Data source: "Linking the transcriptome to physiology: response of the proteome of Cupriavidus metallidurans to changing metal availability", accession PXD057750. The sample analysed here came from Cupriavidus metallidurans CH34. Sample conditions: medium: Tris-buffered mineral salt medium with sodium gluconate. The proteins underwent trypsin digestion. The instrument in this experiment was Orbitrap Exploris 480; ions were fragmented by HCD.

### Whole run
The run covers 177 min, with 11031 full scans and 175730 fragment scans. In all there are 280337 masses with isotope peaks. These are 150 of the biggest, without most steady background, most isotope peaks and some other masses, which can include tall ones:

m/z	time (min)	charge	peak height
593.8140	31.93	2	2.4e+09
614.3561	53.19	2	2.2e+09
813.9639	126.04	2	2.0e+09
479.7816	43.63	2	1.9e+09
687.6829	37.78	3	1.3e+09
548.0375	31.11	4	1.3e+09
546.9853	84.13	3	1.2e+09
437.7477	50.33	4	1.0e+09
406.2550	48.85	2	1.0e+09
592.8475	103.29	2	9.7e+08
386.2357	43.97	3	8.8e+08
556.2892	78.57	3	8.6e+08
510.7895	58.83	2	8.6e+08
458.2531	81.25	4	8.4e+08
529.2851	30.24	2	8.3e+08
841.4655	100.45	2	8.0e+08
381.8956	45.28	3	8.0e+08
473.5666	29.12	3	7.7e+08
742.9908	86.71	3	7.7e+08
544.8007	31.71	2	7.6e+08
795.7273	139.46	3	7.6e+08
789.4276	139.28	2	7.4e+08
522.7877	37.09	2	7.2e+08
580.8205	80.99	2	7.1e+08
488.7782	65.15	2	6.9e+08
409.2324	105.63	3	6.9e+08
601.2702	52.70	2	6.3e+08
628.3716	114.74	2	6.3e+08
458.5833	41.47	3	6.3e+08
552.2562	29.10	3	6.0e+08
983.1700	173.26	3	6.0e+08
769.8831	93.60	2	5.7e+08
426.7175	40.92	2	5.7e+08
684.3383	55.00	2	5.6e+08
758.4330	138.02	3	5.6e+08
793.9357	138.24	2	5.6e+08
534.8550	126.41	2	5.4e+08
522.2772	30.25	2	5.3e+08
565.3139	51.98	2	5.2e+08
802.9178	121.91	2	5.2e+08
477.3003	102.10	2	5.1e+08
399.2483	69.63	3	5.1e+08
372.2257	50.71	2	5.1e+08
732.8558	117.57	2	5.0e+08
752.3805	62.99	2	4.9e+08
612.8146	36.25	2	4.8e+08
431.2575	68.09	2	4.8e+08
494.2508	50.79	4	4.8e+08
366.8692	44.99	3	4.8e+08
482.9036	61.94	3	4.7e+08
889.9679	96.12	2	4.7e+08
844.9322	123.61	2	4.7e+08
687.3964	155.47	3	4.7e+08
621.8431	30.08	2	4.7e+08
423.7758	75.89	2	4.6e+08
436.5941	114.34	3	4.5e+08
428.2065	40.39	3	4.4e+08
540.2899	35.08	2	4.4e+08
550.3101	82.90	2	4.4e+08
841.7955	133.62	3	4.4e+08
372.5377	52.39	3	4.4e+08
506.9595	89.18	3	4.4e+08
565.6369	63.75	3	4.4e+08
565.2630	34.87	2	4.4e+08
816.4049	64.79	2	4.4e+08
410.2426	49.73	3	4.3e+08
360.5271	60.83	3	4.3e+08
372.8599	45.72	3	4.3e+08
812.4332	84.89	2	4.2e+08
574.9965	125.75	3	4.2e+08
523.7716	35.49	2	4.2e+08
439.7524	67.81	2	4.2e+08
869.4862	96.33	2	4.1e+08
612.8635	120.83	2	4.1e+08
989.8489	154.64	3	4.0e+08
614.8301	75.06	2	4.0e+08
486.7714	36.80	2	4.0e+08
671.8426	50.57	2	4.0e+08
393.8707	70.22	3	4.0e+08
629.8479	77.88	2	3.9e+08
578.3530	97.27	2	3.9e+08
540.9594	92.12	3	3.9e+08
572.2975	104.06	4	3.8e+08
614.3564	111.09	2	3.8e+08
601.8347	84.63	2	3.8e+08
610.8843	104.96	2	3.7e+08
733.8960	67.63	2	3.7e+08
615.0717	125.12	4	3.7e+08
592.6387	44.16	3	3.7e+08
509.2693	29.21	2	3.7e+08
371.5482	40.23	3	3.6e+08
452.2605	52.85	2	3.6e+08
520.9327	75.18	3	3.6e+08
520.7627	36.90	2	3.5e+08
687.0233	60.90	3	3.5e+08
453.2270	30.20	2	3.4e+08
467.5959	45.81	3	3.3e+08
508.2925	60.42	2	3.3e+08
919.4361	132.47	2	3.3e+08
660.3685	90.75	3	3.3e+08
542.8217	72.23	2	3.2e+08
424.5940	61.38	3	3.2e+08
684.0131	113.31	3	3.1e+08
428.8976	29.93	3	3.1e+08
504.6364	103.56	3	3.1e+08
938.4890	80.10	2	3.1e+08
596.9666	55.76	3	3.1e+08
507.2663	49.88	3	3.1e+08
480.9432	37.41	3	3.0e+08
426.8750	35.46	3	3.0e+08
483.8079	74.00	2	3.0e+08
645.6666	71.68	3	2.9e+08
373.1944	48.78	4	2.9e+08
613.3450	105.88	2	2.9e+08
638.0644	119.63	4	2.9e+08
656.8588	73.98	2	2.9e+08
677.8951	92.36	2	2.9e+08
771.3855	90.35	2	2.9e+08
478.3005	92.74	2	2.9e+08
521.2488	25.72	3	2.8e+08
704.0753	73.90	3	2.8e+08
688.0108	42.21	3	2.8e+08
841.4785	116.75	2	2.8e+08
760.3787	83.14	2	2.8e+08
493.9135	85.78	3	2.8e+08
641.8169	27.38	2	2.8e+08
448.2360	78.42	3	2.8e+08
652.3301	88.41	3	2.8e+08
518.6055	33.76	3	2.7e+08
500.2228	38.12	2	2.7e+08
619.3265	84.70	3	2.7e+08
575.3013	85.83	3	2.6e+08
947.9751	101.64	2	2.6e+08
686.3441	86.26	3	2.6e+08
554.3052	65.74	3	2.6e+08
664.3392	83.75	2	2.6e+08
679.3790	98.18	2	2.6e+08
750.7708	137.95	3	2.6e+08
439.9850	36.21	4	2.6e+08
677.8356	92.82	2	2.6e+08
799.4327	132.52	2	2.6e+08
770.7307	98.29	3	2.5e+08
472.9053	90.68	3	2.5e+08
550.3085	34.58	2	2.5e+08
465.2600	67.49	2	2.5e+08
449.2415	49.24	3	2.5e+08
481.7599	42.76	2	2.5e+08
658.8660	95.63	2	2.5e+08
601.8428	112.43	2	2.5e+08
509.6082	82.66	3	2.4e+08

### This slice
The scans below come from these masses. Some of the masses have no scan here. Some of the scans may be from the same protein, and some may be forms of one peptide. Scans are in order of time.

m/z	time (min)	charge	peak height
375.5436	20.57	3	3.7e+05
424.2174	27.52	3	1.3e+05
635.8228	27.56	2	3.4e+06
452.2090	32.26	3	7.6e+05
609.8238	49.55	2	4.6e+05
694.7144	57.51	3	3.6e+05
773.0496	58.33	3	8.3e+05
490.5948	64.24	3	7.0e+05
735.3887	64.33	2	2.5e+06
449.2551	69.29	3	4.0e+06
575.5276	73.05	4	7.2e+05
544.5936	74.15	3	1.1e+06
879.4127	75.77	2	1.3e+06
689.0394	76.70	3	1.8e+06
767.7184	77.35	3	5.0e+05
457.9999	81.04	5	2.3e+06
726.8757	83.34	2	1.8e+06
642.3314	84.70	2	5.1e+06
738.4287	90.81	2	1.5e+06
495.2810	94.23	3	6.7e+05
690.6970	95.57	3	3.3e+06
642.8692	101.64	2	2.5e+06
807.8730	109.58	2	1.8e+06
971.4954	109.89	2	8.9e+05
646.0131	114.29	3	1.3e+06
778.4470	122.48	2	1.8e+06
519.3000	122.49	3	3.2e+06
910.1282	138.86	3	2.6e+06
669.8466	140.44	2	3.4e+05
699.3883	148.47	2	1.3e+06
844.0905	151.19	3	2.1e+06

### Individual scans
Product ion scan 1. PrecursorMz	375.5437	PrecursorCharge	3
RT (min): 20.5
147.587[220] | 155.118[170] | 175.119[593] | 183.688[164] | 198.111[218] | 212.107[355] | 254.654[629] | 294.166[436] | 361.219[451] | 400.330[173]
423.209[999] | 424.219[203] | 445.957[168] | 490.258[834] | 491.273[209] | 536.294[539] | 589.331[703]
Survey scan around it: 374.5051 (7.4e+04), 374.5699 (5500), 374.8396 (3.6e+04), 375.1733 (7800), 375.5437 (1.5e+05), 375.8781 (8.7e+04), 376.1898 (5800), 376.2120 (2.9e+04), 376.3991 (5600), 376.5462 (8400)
Peptide candidates:
1) RHEIVESVR (firm, 99%)
Fragment ions:
147.587,b2^2
175.119,y1
212.107,b3^2
294.166,b2
361.219,y3
423.209,b3
490.258,y4
536.294,b4
589.331,y5

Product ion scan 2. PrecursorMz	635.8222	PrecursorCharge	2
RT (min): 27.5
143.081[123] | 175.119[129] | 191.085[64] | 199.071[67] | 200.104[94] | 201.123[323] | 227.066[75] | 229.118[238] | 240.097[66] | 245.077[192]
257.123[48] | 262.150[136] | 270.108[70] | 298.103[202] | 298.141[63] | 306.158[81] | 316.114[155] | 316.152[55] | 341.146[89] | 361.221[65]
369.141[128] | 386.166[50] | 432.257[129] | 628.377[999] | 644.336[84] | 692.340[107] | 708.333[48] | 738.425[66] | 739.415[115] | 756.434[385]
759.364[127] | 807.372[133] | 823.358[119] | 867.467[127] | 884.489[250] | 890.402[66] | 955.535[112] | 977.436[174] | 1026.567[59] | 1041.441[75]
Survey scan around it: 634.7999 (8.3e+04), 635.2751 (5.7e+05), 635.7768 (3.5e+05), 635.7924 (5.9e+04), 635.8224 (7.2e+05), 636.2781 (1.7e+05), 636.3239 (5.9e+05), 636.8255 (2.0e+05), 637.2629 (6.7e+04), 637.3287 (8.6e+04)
Peptide candidates:
1) EDAAQQPVAVSR (firm, 99%)
Fragment ions:
143.081,internal AA
175.119,y1
200.104,internal AQ
227.066,b2-H2O
245.077,b2
257.123,internal QQ
262.150,y2
298.103,b3-H2O
316.114,b3
361.221,y3
369.141,b4-H2O
386.166,internal DAAQ
432.257,y4
628.377,y6
738.425,y7-H2O
739.415,y7-NH3
756.434,y7
867.467,y8-NH3
884.489,y8
955.535,y9
1026.567,y10

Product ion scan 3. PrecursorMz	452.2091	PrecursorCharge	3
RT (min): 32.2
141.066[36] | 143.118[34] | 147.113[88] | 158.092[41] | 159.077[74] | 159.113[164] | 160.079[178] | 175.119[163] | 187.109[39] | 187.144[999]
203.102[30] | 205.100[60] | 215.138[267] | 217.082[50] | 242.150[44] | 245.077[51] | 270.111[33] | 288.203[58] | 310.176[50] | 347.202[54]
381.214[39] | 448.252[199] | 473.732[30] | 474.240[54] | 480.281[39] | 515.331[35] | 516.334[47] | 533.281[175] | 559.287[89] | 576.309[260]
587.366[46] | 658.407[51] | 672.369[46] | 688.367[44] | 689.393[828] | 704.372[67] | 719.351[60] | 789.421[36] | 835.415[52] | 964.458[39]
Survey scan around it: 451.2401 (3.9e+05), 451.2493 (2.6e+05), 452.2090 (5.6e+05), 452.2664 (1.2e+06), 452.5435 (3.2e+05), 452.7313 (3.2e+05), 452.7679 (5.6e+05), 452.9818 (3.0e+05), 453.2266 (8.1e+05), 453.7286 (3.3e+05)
Peptide candidates:
1) MTGTEMSHVAYK (good, 90%)
Fragment ions:
147.113,y1
205.100,a2
310.176,y2
381.214,y3
473.732,y8-H2O^2
480.281,y4
704.372,y6
835.415,y7
964.458,y8
Apparently also in the isolation window: TILQTATR [z=2] - y1 175.119, b2 215.138, y3 347.202, y4 448.252, y5 576.309, y6 689.393

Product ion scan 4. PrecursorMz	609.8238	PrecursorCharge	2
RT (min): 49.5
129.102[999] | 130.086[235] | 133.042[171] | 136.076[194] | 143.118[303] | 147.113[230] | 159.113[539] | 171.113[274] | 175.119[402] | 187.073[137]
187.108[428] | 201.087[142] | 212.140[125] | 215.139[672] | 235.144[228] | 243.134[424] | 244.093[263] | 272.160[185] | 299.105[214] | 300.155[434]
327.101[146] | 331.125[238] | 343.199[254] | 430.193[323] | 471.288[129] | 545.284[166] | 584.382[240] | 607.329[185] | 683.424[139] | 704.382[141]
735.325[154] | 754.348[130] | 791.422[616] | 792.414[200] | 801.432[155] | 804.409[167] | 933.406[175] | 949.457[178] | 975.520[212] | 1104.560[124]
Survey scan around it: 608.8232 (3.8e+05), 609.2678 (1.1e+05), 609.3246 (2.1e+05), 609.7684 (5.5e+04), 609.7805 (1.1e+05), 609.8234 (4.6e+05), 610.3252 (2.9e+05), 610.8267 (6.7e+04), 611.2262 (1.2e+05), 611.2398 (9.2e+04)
Peptide candidates: unassigned

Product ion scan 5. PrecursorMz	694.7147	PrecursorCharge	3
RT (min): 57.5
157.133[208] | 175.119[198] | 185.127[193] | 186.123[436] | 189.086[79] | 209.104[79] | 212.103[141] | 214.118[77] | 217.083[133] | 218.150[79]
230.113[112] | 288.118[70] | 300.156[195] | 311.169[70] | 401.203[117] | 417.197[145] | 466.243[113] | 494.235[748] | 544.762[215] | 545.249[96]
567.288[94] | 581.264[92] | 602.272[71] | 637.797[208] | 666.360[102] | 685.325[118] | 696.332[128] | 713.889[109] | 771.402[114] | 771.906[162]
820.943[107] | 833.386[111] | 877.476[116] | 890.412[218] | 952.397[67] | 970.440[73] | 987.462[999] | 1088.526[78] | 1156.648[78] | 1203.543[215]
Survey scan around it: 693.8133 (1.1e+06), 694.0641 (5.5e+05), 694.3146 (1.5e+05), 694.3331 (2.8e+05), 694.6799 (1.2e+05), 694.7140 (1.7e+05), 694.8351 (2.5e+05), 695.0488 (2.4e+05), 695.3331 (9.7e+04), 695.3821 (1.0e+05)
Peptide candidates:
1) QTVLVDNRPGAGGIVGTGTAAK (good, 90%)
Fragment ions:
212.103,b2-H2O
218.150,y2
230.113,b2
311.169,b3-H2O
713.889,y16^2
771.402,y17^2
771.906,y17^2 isotope
820.943,y18^2
877.476,y19^2

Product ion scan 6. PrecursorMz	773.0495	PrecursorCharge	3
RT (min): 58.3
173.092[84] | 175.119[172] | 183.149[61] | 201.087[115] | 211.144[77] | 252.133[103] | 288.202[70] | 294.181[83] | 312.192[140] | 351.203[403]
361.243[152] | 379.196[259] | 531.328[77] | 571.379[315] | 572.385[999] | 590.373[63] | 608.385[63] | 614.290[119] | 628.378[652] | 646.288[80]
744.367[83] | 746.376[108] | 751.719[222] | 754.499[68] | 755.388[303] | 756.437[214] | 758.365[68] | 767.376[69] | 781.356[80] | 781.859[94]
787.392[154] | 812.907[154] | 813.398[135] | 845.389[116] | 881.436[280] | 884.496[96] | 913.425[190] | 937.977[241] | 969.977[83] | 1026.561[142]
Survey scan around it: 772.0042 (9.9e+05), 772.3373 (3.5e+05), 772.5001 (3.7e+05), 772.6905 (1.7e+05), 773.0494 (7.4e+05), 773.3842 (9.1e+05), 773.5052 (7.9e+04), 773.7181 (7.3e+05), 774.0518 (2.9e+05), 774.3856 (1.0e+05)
Against scan 2, the neutral mass is about 1046.50 Da heavier. The peaks in common include scan 2's y1, y6, y7, y8 and y10.
Peptide candidates:
1) (-17.03)-QPAVLHDM(+15.99)REDAAQQPVAVSR (good, 90%)
Fragment ions:
175.119,y1
252.133,a3
351.203,a4
379.196,b4
531.328,y5
628.378,y6
646.288,b11^2
744.367,b7
751.719,parent-CH4SO^3
755.388,y14-CH4SO^2
756.437,y7
767.376,parent-NH3^3
781.356,b14^2
781.859,b14^2 isotope
787.392,y14^2
845.389,b15^2
884.496,y8
937.977,y17-CH4SO^2
969.977,y17^2
1026.561,y10

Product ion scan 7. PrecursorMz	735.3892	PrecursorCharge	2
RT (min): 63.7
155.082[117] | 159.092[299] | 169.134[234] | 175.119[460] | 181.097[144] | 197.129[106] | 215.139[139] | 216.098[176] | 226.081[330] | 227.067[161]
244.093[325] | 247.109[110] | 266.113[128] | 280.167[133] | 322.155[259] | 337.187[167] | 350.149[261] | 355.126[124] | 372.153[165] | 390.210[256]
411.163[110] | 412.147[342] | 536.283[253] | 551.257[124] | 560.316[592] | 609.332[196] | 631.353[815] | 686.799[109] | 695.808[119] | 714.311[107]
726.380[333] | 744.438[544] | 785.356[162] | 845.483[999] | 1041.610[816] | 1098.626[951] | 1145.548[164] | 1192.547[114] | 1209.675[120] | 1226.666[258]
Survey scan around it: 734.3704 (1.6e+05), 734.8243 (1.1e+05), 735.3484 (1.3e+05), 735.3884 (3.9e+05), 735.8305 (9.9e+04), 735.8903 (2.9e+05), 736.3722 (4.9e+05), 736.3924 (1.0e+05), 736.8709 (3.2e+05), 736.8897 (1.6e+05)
Peptide candidates:
1) QDQGPVTLAGISQR (firm, 99%)
Fragment ions:
155.082,internal GP
169.134,internal PV-CO
175.119,y1
197.129,internal PV
215.139,internal TL
216.098,a2
226.081,b2-H2O
227.067,b2-NH3
244.093,b2
355.126,b3-NH3
372.153,b3
390.210,y3
411.163,b4-H2O
412.147,b4-NH3
560.316,y5
631.353,y6
726.380,parent-H2O^2
744.438,y7
845.483,y8
1041.610,y10
1098.626,y11

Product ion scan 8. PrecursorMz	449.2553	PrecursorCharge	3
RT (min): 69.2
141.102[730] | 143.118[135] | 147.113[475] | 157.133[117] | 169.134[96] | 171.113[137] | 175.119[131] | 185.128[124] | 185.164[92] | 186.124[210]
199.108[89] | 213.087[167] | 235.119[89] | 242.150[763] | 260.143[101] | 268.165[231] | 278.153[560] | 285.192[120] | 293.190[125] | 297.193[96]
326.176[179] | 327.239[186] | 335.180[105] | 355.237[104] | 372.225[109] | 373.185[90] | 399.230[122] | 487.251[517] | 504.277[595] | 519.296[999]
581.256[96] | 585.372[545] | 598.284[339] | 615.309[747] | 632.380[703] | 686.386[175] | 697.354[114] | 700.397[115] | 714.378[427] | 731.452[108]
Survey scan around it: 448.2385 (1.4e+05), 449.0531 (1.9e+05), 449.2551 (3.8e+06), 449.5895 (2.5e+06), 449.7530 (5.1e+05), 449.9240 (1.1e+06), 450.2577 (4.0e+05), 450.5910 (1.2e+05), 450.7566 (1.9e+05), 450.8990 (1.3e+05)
Peptide candidates: no confident match

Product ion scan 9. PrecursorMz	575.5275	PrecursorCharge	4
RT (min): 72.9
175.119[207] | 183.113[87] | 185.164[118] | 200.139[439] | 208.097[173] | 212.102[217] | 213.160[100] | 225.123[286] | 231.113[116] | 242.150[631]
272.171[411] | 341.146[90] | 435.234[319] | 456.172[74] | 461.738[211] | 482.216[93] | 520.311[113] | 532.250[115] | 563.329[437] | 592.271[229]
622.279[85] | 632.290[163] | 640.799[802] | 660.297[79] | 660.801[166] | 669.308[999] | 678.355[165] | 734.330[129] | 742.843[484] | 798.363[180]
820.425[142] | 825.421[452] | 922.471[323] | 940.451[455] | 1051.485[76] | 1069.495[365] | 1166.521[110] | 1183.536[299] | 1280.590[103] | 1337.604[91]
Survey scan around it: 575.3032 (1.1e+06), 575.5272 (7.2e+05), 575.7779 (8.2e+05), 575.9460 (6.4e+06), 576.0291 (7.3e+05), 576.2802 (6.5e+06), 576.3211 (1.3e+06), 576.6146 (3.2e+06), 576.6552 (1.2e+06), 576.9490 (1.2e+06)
Peptide candidates:
1) HVNMASAGN(+0.98)GTSTHLAGELFQR (tentative, 45%)
Fragment ions:
175.119,y1
482.216,b4
563.329,y4
622.279,b6-H2O
820.425,y7

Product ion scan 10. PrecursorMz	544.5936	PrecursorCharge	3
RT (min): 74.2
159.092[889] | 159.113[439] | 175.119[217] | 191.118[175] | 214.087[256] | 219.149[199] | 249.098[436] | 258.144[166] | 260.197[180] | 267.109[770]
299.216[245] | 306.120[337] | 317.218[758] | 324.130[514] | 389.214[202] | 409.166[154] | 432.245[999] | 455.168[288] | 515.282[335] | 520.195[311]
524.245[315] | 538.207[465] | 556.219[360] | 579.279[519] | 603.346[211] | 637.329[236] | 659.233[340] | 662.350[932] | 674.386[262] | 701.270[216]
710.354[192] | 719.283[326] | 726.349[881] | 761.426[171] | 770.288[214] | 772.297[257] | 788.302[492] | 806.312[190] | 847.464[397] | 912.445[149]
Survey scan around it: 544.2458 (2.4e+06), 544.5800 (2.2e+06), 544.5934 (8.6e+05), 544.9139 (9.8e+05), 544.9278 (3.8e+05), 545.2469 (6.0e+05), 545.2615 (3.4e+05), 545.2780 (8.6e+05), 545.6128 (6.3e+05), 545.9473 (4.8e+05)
Peptide candidates:
1) C(+57.02)MTHELWATLNQK (good, 90%)
Fragment ions:
159.092,imm(W)
258.144,y2-NH3
389.214,y3
603.346,y5
659.233,b5
662.350,y11-NH3^2
674.386,y6
772.297,b6

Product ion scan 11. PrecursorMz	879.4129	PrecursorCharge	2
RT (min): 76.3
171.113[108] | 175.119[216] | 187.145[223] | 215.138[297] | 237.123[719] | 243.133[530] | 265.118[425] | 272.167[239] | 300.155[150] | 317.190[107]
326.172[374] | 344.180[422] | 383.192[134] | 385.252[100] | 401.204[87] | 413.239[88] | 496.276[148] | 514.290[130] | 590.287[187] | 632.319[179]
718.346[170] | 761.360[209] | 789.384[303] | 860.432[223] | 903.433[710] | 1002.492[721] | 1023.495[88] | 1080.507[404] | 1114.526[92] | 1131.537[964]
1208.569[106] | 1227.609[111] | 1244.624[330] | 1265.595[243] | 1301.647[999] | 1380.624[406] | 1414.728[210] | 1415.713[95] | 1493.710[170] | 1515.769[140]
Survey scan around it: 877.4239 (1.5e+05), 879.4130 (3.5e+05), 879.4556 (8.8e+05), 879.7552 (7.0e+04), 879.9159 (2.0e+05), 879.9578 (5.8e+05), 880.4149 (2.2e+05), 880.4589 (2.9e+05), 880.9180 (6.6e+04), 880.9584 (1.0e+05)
Peptide candidates: unidentified
A peptide near this m/z would explain some peaks: LETLGLEVNAQSGEAAR [z=2] - y1 175.119, b2 243.133, b3 344.180, b5 514.290, y6 590.287, y7 718.346, y8 789.384, y9 903.433, y10 1002.492, y11 1131.537, y12 1244.624, y13 1301.647, y14 1414.728, y15 1515.769

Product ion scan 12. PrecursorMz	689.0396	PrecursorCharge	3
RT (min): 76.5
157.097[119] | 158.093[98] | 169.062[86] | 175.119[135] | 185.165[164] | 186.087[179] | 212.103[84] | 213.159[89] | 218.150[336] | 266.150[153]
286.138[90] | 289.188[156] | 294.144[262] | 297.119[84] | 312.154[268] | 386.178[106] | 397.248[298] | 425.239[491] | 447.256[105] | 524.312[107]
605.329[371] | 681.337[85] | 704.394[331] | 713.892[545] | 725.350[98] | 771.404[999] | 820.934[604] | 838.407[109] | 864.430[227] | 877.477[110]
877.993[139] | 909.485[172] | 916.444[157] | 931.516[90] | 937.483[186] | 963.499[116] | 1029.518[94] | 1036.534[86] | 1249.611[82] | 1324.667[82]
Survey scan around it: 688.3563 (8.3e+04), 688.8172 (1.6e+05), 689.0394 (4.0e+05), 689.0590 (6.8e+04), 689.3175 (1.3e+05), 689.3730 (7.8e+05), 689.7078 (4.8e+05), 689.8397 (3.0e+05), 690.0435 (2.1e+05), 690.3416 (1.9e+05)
Against scan 5, the neutral mass is about 17.03 Da lighter. Recurring here: that scan's y2, y16^2, y17^2, y18^2 and y19^2.
Peptide candidates:
1) (-17.03)-QTVLVDNRPGAGGIVGTGTAAK (firm, 99%)
Fragment ions:
157.097,internal VG
185.165,internal VL-CO
186.087,internal GAG
213.159,internal VL
218.150,y2
289.188,y3
294.144,b3-H2O
312.154,b3
386.178,internal DNR
397.248,a4
425.239,b4
447.256,y5
524.312,b5
605.329,y7
704.394,y8
713.892,y16^2
771.404,y17^2
820.934,y18^2
877.477,y19^2
909.485,b8
931.516,y11

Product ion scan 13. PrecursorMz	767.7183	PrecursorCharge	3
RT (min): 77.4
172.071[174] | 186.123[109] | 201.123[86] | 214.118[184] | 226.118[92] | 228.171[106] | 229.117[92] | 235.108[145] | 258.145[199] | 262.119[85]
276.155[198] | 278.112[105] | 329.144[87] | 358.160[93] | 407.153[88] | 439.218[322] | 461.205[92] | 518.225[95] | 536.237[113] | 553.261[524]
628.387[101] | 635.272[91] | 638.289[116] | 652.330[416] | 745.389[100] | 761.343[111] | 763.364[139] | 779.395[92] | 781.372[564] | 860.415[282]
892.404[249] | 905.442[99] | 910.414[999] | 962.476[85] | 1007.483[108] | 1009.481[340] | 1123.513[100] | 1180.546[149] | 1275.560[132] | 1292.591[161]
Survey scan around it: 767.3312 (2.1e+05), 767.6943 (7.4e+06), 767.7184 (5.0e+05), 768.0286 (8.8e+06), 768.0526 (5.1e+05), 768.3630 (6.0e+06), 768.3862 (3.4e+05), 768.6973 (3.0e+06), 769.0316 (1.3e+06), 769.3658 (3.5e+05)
Against scan 6, this peptide measures about 15.99 Da lighter. The peaks in common include that scan's y6. Moved by the same mass, divided by the ion's charge: scan 6's b11^2 to 638.289, y14^2 to 779.395.
Peptide candidates:
1) (-17.03)-QPAVLHDMREDAAQQPVAVSR (tentative, 60%)
Fragment ions:
262.119,b3-H2O
628.387,y6
638.289,b11^2
779.395,y14^2
905.442,y16^2
1275.560,b11
Apparently also in the isolation window: VKDGPFTDFNGNVEEVNYEK [z=3] - b2 228.171, y2 276.155, y3 439.218, y4 553.261, y5 652.330, b7 745.389, y6 781.372, b8 860.415, y7 910.414, b9 1007.483, y8 1009.481, y10 1180.546, b12 1292.591

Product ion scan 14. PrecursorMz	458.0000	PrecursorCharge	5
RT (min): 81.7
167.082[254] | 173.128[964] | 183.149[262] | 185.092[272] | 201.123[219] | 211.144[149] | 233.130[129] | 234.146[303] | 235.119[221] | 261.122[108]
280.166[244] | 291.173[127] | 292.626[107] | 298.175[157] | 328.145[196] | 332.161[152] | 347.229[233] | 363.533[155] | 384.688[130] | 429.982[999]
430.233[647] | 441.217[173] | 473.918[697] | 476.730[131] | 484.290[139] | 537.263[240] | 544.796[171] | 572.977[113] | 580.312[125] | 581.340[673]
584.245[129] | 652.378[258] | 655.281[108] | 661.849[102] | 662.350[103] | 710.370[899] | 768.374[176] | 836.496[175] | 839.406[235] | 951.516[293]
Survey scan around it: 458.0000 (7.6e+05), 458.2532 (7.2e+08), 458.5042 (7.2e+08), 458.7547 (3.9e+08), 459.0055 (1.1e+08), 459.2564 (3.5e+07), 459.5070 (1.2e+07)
Peptide candidates: no reliable match
A peptide near this m/z would explain some peaks: LPSLPYAHDALAPHISK [z=4] - b2 211.144, y2 234.146, b3 298.175, y3 347.229, y4 484.290, y5 581.340, y6 652.378, y8 836.496

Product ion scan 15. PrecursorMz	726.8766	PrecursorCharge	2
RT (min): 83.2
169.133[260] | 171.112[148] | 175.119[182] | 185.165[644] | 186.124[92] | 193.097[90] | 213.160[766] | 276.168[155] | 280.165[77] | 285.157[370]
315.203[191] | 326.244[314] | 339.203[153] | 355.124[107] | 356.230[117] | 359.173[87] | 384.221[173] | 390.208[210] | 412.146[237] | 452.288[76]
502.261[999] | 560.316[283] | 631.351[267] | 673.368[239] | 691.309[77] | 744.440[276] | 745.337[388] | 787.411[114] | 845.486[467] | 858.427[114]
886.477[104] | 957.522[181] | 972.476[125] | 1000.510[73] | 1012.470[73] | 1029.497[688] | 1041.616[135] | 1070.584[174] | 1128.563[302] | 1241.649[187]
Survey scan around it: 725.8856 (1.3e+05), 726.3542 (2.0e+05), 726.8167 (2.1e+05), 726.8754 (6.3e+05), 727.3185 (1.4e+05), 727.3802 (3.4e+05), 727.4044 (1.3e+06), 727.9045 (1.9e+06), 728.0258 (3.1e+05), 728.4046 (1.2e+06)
Compared with scan 7, this peptide measures about 17.03 Da lighter. Shared peaks include scan 7's y1, y3, y5, y6, y7, y8 and y10. Shifted by that mass: that scan's b3 to 355.124.
Peptide candidates:
1) (-17.03)-QDQGPVTLAGISQR (firm, 99%)
Fragment ions:
175.119,y1
355.124,b3
390.208,y3
412.146,b4
560.316,y5
631.351,y6
691.309,b7-H2O
744.440,y7
845.486,y8
1041.616,y10

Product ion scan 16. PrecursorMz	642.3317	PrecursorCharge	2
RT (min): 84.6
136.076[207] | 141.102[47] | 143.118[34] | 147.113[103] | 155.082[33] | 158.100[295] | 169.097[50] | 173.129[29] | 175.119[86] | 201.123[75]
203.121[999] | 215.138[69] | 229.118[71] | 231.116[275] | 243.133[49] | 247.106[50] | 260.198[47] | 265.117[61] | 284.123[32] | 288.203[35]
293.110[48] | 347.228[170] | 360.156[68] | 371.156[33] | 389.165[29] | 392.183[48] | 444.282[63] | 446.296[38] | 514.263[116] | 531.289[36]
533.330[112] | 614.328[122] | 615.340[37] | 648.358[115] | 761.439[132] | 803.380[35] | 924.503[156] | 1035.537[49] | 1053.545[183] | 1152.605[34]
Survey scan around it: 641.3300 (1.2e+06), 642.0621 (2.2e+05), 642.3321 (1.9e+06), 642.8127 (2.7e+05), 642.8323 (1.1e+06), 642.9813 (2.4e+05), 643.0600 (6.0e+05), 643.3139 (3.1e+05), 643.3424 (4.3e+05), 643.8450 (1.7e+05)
Peptide candidates:
1) MVEYLDSVSLK (firm, 99%)
Fragment ions:
136.076,imm(Y)
147.113,y1
173.129,internal SL-CO
201.123,internal SL
203.121,a2
229.118,internal VE
231.116,b2
260.198,y2
265.117,internal EY-CO
293.110,internal EY
347.228,y3
360.156,b3
389.165,internal DSVS
392.183,internal VEY
446.296,y4
533.330,y5
648.358,y6
761.439,y7
924.503,y8
1035.537,y9-H2O
1053.545,y9
1152.605,y10

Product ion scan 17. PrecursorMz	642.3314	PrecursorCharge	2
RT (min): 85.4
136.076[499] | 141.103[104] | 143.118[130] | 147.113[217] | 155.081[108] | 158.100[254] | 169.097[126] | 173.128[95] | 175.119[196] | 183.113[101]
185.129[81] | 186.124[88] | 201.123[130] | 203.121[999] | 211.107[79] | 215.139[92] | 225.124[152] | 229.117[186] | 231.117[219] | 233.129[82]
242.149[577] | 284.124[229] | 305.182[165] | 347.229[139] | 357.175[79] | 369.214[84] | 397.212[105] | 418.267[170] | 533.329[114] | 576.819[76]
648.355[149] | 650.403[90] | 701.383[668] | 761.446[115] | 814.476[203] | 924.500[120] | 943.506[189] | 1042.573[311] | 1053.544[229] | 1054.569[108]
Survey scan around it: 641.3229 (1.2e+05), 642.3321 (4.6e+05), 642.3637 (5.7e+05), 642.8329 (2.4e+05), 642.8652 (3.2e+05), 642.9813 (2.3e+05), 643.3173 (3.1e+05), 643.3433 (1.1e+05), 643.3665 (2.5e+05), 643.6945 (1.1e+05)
The same precursor as scan 16. Recurring here: scan 16's b2, y1, y3, y5, y6, y7, y8 and y9.
Peptide candidates:
1) MVEYLDSVSLK (firm, 99%)
Fragment ions:
136.076,imm(Y)
147.113,y1
203.121,a2
231.117,b2
347.229,y3
533.329,y5
576.819,y10^2
648.355,y6
761.446,y7
924.500,y8
1053.544,y9
Apparently also in the isolation window: IQVELPADISAK [z=2] - b2 242.149, y3 305.182, y4 418.267, y7 701.383, y9 943.506, y10 1042.573

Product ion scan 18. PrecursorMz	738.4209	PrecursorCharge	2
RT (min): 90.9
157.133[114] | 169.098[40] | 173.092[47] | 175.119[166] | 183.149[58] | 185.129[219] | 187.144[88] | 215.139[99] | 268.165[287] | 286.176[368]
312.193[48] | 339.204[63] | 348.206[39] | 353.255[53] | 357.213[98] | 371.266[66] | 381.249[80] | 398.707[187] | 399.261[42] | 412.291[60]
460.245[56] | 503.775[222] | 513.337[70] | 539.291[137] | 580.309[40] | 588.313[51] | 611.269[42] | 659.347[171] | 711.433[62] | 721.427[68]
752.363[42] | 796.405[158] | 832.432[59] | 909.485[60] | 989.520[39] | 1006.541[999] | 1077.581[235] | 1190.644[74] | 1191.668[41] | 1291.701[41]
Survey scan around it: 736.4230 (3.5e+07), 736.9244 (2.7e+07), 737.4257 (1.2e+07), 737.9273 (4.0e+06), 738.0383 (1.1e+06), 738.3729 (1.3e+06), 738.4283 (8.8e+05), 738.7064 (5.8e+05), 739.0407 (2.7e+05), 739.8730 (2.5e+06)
Peptide candidates:
1) LATLRAM(+15.99)SVAVTAR (fair, 80%)
2) LATLARM(+15.99)SVAVTAR (speculative, 10%)
These differ by one swap of neighbours.
Fragment ions (first sequence):
157.133,a2
175.119,y1
185.129,b2
268.165,b3-H2O
286.176,b3
357.213,internal SVAV
371.266,a4
381.249,b4-H2O
399.261,b4
539.291,y10^2
832.432,y8-H2O
1077.581,y10
1291.701,y12

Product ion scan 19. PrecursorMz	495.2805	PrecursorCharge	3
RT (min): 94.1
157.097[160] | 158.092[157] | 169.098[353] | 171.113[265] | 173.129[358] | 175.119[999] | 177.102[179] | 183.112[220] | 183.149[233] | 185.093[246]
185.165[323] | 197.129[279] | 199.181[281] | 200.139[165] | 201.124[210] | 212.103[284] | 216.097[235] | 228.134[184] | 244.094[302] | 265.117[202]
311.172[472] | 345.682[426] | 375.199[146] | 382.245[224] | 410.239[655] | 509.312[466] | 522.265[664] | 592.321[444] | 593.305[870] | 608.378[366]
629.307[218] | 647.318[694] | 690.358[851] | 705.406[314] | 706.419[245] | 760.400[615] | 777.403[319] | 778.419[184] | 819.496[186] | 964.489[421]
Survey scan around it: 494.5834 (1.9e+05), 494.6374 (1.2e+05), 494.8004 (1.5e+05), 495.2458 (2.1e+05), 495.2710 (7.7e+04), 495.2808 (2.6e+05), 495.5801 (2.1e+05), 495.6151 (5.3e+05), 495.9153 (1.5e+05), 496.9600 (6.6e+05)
Peptide candidates:
1) VPNVVVVSPAFAER (firm, 99%)
Fragment ions:
157.097,internal SP-CO
158.092,y1-NH3
169.098,internal PA
175.119,y1
185.093,internal SP
197.129,b2
212.103,internal PN
311.172,b3
345.682,y6^2
375.199,y3
382.245,a4
410.239,b4
509.312,b5
522.265,y4
593.305,y5
608.378,b6
690.358,y6

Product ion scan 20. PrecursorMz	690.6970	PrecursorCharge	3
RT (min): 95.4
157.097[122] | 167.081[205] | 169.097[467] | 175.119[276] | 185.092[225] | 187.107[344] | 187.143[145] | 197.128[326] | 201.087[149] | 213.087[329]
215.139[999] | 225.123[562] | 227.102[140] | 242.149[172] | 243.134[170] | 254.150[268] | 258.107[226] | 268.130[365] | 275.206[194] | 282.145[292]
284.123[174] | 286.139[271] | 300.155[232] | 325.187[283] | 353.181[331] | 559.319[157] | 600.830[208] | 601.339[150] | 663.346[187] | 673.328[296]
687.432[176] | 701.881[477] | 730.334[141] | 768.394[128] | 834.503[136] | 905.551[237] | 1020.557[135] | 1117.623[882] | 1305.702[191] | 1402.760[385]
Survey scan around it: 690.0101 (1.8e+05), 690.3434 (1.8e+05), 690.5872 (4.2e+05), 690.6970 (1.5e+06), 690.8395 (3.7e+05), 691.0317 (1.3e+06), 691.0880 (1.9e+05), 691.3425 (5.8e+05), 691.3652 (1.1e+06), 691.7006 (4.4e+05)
Peptide candidates:
1) ELGAEPAPSTPDAFAEVLKK (firm, 99%)
Fragment ions:
157.097,internal PS-CO
167.081,internal PS-H2O
169.097,internal PA
185.092,internal PS
201.087,internal AE
213.087,internal PD
215.139,a2
225.123,b2-H2O
227.102,internal EP
242.149,internal LGA
243.134,b2
258.107,internal GAE
268.130,internal PST-H2O
275.206,y2
282.145,b3-H2O
284.123,internal PDA
286.139,internal PST
300.155,b3
353.181,b4-H2O
559.319,y10^2
600.830,y11-H2O^2
687.432,y6
701.881,y13^2
834.503,y7
905.551,y8
1020.557,y9
1117.623,y10
1305.702,y12
1402.760,y13

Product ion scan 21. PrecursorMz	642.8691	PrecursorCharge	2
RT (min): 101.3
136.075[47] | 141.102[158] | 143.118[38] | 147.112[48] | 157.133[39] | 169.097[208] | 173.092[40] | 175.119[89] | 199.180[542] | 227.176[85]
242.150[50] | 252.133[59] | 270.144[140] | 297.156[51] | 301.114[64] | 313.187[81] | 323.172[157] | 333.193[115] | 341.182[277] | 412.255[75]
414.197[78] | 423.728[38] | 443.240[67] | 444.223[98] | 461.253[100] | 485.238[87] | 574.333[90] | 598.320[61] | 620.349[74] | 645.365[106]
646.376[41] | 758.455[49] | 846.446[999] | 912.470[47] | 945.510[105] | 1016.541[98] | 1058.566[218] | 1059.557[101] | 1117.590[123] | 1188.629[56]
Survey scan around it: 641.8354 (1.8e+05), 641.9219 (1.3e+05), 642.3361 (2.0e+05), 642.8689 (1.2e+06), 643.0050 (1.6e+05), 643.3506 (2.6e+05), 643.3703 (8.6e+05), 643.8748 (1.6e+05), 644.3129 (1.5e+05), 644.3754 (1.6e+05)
Peptide candidates:
1) LIGDQLAIQWK (firm, 99%)
Fragment ions:
147.112,y1
199.180,a2
227.176,b2
301.114,internal GDQ
313.187,internal QLA
333.193,y2
414.197,internal IGDQ
443.240,y3-H2O
444.223,y3-NH3
461.253,y3
574.333,y4
645.365,y5
758.455,y6
1058.566,y9

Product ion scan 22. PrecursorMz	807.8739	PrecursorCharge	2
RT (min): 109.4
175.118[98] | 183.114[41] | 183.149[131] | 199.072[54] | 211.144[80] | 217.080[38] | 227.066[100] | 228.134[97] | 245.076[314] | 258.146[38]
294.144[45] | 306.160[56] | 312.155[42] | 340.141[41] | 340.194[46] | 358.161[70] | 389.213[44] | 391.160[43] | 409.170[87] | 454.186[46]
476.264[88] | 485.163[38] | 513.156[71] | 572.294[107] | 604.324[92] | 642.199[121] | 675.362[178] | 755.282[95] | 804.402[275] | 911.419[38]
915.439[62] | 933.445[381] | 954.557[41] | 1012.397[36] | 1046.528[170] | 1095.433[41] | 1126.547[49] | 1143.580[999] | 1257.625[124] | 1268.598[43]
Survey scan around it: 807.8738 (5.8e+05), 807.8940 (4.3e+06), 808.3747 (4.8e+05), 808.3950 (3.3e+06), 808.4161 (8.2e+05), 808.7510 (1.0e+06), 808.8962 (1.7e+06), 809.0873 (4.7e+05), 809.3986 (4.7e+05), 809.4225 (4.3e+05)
Peptide candidates:
1) C(+39.99)MTHELWATLNQK (speculative, 35%)
Fragment ions:
258.146,y2-NH3
389.213,y3
485.163,a4
513.156,b4
642.199,b5
755.282,b6
1012.397,b8
1095.433,b9-H2O

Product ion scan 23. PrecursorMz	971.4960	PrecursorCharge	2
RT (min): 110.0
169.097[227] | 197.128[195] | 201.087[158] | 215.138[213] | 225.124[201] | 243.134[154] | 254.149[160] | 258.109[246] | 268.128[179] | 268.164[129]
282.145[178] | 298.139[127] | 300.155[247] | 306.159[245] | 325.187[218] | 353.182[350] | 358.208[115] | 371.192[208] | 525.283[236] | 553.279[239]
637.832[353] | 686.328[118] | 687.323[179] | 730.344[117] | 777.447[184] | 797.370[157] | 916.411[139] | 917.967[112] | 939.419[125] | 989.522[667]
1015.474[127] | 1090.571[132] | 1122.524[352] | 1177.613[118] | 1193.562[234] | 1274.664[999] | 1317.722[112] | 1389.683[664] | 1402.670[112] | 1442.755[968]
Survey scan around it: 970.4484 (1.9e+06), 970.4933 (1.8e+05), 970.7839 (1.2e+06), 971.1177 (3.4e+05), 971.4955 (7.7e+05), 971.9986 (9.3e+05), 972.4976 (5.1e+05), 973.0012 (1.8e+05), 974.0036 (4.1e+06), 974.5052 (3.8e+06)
Against scan 20, this peptide measures about 128.09 Da lighter. The peaks in common include that scan's b2 and b3. Moved by the same mass, divided by the ion's charge: that scan's y8 to 777.447 (y7 here), y10 to 989.522 (y9 here), y12 to 1177.613 (y11 here), y13 to 1274.664 (y12 here), y13^2 to 637.832 (y12^2 here).
Peptide candidates:
1) ELGAEPAPSTPDAFAEVLK (firm, 99%)
Fragment ions:
169.097,internal PA
201.087,internal AE
215.138,a2
225.124,b2-H2O
243.134,b2
258.109,internal GAE
282.145,b3-H2O
298.139,internal AEP
300.155,b3
353.182,b4-H2O
371.192,b4
637.832,y12^2
777.447,y7
989.522,y9
1090.571,y10
1177.613,y11
1274.664,y12
1442.755,y14

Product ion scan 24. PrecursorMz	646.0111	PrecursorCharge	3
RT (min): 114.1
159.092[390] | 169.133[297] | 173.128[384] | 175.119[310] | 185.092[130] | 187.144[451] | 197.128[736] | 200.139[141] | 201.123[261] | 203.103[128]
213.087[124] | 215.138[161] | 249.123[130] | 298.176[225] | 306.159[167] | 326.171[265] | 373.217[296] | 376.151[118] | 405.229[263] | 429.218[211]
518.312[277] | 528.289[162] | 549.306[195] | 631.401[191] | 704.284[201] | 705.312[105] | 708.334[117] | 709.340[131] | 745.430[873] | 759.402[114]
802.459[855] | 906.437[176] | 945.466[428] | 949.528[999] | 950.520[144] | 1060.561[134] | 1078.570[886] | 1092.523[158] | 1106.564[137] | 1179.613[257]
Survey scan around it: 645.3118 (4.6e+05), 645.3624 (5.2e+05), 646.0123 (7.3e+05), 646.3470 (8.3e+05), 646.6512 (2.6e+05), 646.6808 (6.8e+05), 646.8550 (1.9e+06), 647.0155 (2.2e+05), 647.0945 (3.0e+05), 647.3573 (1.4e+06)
Peptide candidates:
1) KLPYDAAADFVPVTMVAK (good, 90%)
Fragment ions:
200.139,y2-H2O
201.123,y2-NH3
373.217,y7^2
549.306,y5
745.430,y7
759.402,b7
945.466,b9

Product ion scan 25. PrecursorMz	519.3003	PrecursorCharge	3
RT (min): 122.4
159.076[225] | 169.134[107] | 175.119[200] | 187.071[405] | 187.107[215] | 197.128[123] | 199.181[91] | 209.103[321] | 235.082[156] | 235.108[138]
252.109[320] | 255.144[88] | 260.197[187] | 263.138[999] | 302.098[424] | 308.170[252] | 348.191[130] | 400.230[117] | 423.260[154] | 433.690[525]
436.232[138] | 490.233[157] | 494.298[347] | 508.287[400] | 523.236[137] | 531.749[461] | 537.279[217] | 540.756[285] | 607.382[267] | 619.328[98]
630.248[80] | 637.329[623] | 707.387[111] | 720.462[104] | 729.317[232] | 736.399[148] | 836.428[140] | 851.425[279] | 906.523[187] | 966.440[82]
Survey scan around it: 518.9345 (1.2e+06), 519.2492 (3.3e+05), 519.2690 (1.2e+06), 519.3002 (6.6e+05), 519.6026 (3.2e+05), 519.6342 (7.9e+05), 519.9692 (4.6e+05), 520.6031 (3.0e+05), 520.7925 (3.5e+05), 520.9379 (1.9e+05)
Peptide candidates:
1) AHVQTLGELIAYLK (firm, 99%)
Fragment ions:
209.103,b2
260.197,y2
308.170,b3
348.191,internal IAY
423.260,y3
436.232,b4
494.298,y4
537.279,b5
607.382,y5
707.387,b7
720.462,y6
836.428,b8
906.523,y8

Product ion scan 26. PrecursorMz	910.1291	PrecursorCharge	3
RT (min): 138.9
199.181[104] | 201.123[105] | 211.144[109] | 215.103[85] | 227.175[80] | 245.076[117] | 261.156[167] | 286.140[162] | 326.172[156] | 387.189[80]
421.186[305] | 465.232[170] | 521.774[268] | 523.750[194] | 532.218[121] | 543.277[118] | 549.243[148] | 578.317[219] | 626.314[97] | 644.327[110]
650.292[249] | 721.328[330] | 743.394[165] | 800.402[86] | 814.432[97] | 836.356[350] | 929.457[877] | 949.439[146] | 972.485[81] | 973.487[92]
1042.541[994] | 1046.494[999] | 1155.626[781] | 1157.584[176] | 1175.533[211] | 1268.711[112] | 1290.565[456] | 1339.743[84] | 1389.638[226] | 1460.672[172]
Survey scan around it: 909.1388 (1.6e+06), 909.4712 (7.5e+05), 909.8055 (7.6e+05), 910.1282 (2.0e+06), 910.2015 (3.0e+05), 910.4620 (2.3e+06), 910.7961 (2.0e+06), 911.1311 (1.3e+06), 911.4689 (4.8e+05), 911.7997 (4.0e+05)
Peptide candidates:
1) KAEDVTVADIIIAVDEPLDATQC(+57.02)GGK (firm, 99%)
Fragment ions:
199.181,internal II-CO
201.123,internal VT
211.144,internal PL
215.103,internal DV
227.175,internal II
245.076,internal ED
261.156,y3
286.140,internal VAD
326.172,internal PLD
387.189,internal TVAD
421.186,y4
465.232,b9^2
521.774,b10^2
523.750,y10^2
532.218,y5-NH3
543.277,b5
549.243,y5
578.317,b11^2
626.314,b6-H2O
644.327,b6
650.292,y6
721.328,y7
743.394,b7
814.432,b8
836.356,y8
929.457,b9
949.439,y9
1042.541,b10
1046.494,y10
1155.626,b11
1175.533,y11
1268.711,b12
1290.565,y12
1339.743,b13
1389.638,y13
1460.672,y14

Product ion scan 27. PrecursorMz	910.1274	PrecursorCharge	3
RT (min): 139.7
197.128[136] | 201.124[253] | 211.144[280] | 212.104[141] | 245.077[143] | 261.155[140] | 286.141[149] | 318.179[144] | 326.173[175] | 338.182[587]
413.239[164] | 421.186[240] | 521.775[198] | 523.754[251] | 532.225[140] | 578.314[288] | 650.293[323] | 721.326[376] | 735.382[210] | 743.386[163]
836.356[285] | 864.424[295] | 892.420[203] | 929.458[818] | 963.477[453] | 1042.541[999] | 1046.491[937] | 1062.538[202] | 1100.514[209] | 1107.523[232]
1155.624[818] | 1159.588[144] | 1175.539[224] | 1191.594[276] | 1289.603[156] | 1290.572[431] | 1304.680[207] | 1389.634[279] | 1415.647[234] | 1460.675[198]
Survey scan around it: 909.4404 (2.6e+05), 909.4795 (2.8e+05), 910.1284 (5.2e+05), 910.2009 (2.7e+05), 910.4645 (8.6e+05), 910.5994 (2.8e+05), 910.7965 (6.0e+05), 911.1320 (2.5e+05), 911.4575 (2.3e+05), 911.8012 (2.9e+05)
Same precursor as scan 26. Recurring here: scan 26's y7, y8, y10, y10^2, y11, y12, y13 and y14.
Peptide candidates:
1) KAEDVTVADIIIAVDEPLDATQC(+57.02)GGK (firm, 99%)
Fragment ions:
201.124,internal VT
211.144,internal PL
245.077,internal ED
261.155,y3
286.141,internal VAD
326.173,internal PLD
413.239,internal ADII
421.186,y4
521.775,b10^2
523.754,y10^2
532.225,y5-NH3
578.314,b11^2
650.293,y6
721.326,y7
743.386,b7
836.356,y8
929.458,b9
1042.541,b10
1046.491,y10
1155.624,b11
1175.539,y11
1191.594,y23-H2O^2
1290.572,y12
1389.634,y13
1460.675,y14

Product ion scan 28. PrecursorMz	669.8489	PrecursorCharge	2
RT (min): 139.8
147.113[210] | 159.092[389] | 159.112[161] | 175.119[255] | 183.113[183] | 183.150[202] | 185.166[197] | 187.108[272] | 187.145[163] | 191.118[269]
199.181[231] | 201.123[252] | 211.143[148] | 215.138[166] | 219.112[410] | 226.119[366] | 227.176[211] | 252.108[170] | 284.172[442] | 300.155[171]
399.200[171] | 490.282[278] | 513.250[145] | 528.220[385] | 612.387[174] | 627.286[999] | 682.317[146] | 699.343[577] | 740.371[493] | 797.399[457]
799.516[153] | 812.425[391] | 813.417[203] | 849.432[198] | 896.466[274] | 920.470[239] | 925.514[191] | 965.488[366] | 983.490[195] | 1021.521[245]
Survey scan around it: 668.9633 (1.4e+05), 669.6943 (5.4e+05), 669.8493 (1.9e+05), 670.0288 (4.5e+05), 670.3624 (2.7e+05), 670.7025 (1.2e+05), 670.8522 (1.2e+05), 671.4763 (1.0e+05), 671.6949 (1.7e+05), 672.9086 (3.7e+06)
Peptide candidates:
1) FAVTAMIDLAMR (good, 90%)
Fragment ions:
175.119,y1
191.118,a2
219.112,b2
490.282,y4
849.432,b8
920.470,y8
1021.521,y9
Apparently also in the isolation window: HFDQVIGVSVLLSVDNHK [z=3] - y1 147.113, y2 284.172, b4 528.220, b5 627.286, y6 699.343, b6 740.371, b7 797.399, y7 812.425, b8 896.466, y8 925.514, b9 983.490

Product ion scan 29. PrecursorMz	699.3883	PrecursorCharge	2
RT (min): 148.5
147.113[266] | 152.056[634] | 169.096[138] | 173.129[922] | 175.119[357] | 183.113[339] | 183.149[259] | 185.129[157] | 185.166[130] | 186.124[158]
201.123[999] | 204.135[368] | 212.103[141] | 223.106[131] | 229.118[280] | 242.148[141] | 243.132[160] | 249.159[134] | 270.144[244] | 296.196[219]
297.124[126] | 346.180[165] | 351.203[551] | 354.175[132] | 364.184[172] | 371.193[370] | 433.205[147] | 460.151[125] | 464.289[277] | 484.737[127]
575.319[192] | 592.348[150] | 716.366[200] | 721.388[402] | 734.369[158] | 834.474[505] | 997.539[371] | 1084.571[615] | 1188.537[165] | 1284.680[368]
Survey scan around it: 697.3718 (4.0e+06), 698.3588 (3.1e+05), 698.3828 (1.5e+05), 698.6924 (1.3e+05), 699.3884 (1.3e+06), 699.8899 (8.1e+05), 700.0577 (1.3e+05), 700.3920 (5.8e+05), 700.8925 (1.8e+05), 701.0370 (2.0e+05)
Peptide candidates:
1) ISLSYLEQLFGK (firm, 99%)
Fragment ions:
147.113,y1
173.129,a2
183.113,b2-H2O
186.124,y2-H2O
201.123,b2
204.135,y2
242.148,internal QL
243.132,internal LE
296.196,b3-H2O
351.203,y3
371.193,internal LEQ
464.289,y4
575.319,y5-NH3
592.348,y5
721.388,y6
834.474,y7
997.539,y8
1084.571,y9
1284.680,y11

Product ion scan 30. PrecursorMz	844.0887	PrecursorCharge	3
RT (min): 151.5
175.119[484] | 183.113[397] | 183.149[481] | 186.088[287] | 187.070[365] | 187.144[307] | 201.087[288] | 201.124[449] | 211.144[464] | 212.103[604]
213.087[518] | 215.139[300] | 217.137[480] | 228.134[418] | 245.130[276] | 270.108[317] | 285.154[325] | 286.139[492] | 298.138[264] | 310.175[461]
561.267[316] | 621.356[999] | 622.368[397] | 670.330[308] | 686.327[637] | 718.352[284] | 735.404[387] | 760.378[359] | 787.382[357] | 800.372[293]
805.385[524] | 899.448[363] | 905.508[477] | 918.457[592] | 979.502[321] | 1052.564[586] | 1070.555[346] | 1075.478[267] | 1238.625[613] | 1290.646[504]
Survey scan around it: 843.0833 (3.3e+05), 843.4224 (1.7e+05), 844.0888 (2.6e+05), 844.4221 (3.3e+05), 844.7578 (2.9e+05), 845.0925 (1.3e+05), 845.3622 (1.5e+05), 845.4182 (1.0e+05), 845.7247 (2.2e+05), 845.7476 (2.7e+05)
Peptide candidates:
1) SPADGYTLLMGSVGEFGINPTLYK (good, 90%)
Fragment ions:
228.134,a3
285.154,internal GIN
286.139,internal VGE
310.175,y2
621.356,y5
735.404,y6
805.385,b8
905.508,y8
918.457,b9
1052.564,y9
1238.625,y11

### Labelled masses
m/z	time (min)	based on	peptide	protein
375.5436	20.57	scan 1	RHEIVESVR	iscR
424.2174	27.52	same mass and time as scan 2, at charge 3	EDAAQQPVAVSR	iscR
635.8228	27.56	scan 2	EDAAQQPVAVSR	iscR
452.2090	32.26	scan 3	MTGTEMSHVAYK	bug
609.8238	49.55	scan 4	unlabelled	-
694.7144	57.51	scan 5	QTVLVDNRPGAGGIVGTGTAAK	bug
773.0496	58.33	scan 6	(-17.03)-QPAVLHDM(+15.99)REDAAQQPVAVSR	iscR
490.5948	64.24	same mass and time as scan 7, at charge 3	QDQGPVTLAGISQR	iscR
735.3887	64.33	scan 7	QDQGPVTLAGISQR	iscR
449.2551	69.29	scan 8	unlabelled	-
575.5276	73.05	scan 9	HVNMASAGN(+0.98)GTSTHLAGELFQR (only a guess)	bug, if the peptide is right
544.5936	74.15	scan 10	C(+57.02)MTHELWATLNQK	iscR
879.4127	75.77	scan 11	unlabelled	-
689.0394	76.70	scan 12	(-17.03)-QTVLVDNRPGAGGIVGTGTAAK	bug
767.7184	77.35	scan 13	(-17.03)-QPAVLHDMREDAAQQPVAVSR (uncertain)	iscR, if the peptide is right
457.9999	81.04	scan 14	unlabelled	-
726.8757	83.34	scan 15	(-17.03)-QDQGPVTLAGISQR	iscR
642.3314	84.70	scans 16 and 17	MVEYLDSVSLK	iscR
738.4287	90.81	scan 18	LATLRAM(+15.99)SVAVTAR (uncertain)	Acyl-CoA dehydrogenase-like protein (Q1LFY4), if the peptide is right
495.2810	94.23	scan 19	VPNVVVVSPAFAER	bug
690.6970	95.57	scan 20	ELGAEPAPSTPDAFAEVLKK	bug
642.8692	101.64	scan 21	LIGDQLAIQWK	bug
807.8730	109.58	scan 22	C(+39.99)MTHELWATLNQK (only a guess)	iscR, if the peptide is right
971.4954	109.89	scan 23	ELGAEPAPSTPDAFAEVLK	bug
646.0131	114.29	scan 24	KLPYDAAADFVPVTMVAK	bug
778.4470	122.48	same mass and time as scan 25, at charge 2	AHVQTLGELIAYLK	bug
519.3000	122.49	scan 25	AHVQTLGELIAYLK	bug
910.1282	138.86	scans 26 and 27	KAEDVTVADIIIAVDEPLDATQC(+57.02)GGK	iscR
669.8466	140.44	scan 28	FAVTAMIDLAMR	iscR
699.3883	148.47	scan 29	ISLSYLEQLFGK	iscR
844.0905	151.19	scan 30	SPADGYTLLMGSVGEFGINPTLYK	bug

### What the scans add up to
- Scans 1, 2, 6, 7, 10, 15, 16, 17, 26, 27, 28 and 29: 9 peptides of Transcriptional regulator of iron sulfur clusterassembly (iscR, Q1LPL6). These scans cover residues 9-34, 37-48, 51-59, 70-95, 107-130 and 140-160 of its 184 residues. Scans 13 and 22 may belong here too.
- Scans 3, 5, 12, 19, 20, 21, 23, 24, 25 and 30: 9 peptides of Extra-cytoplasmic solute receptor protein (bug, Q1LBP3). These scans cover residues 51-153, 180-191 and 294-313 of its 330 residues. Scan 9 may belong here too.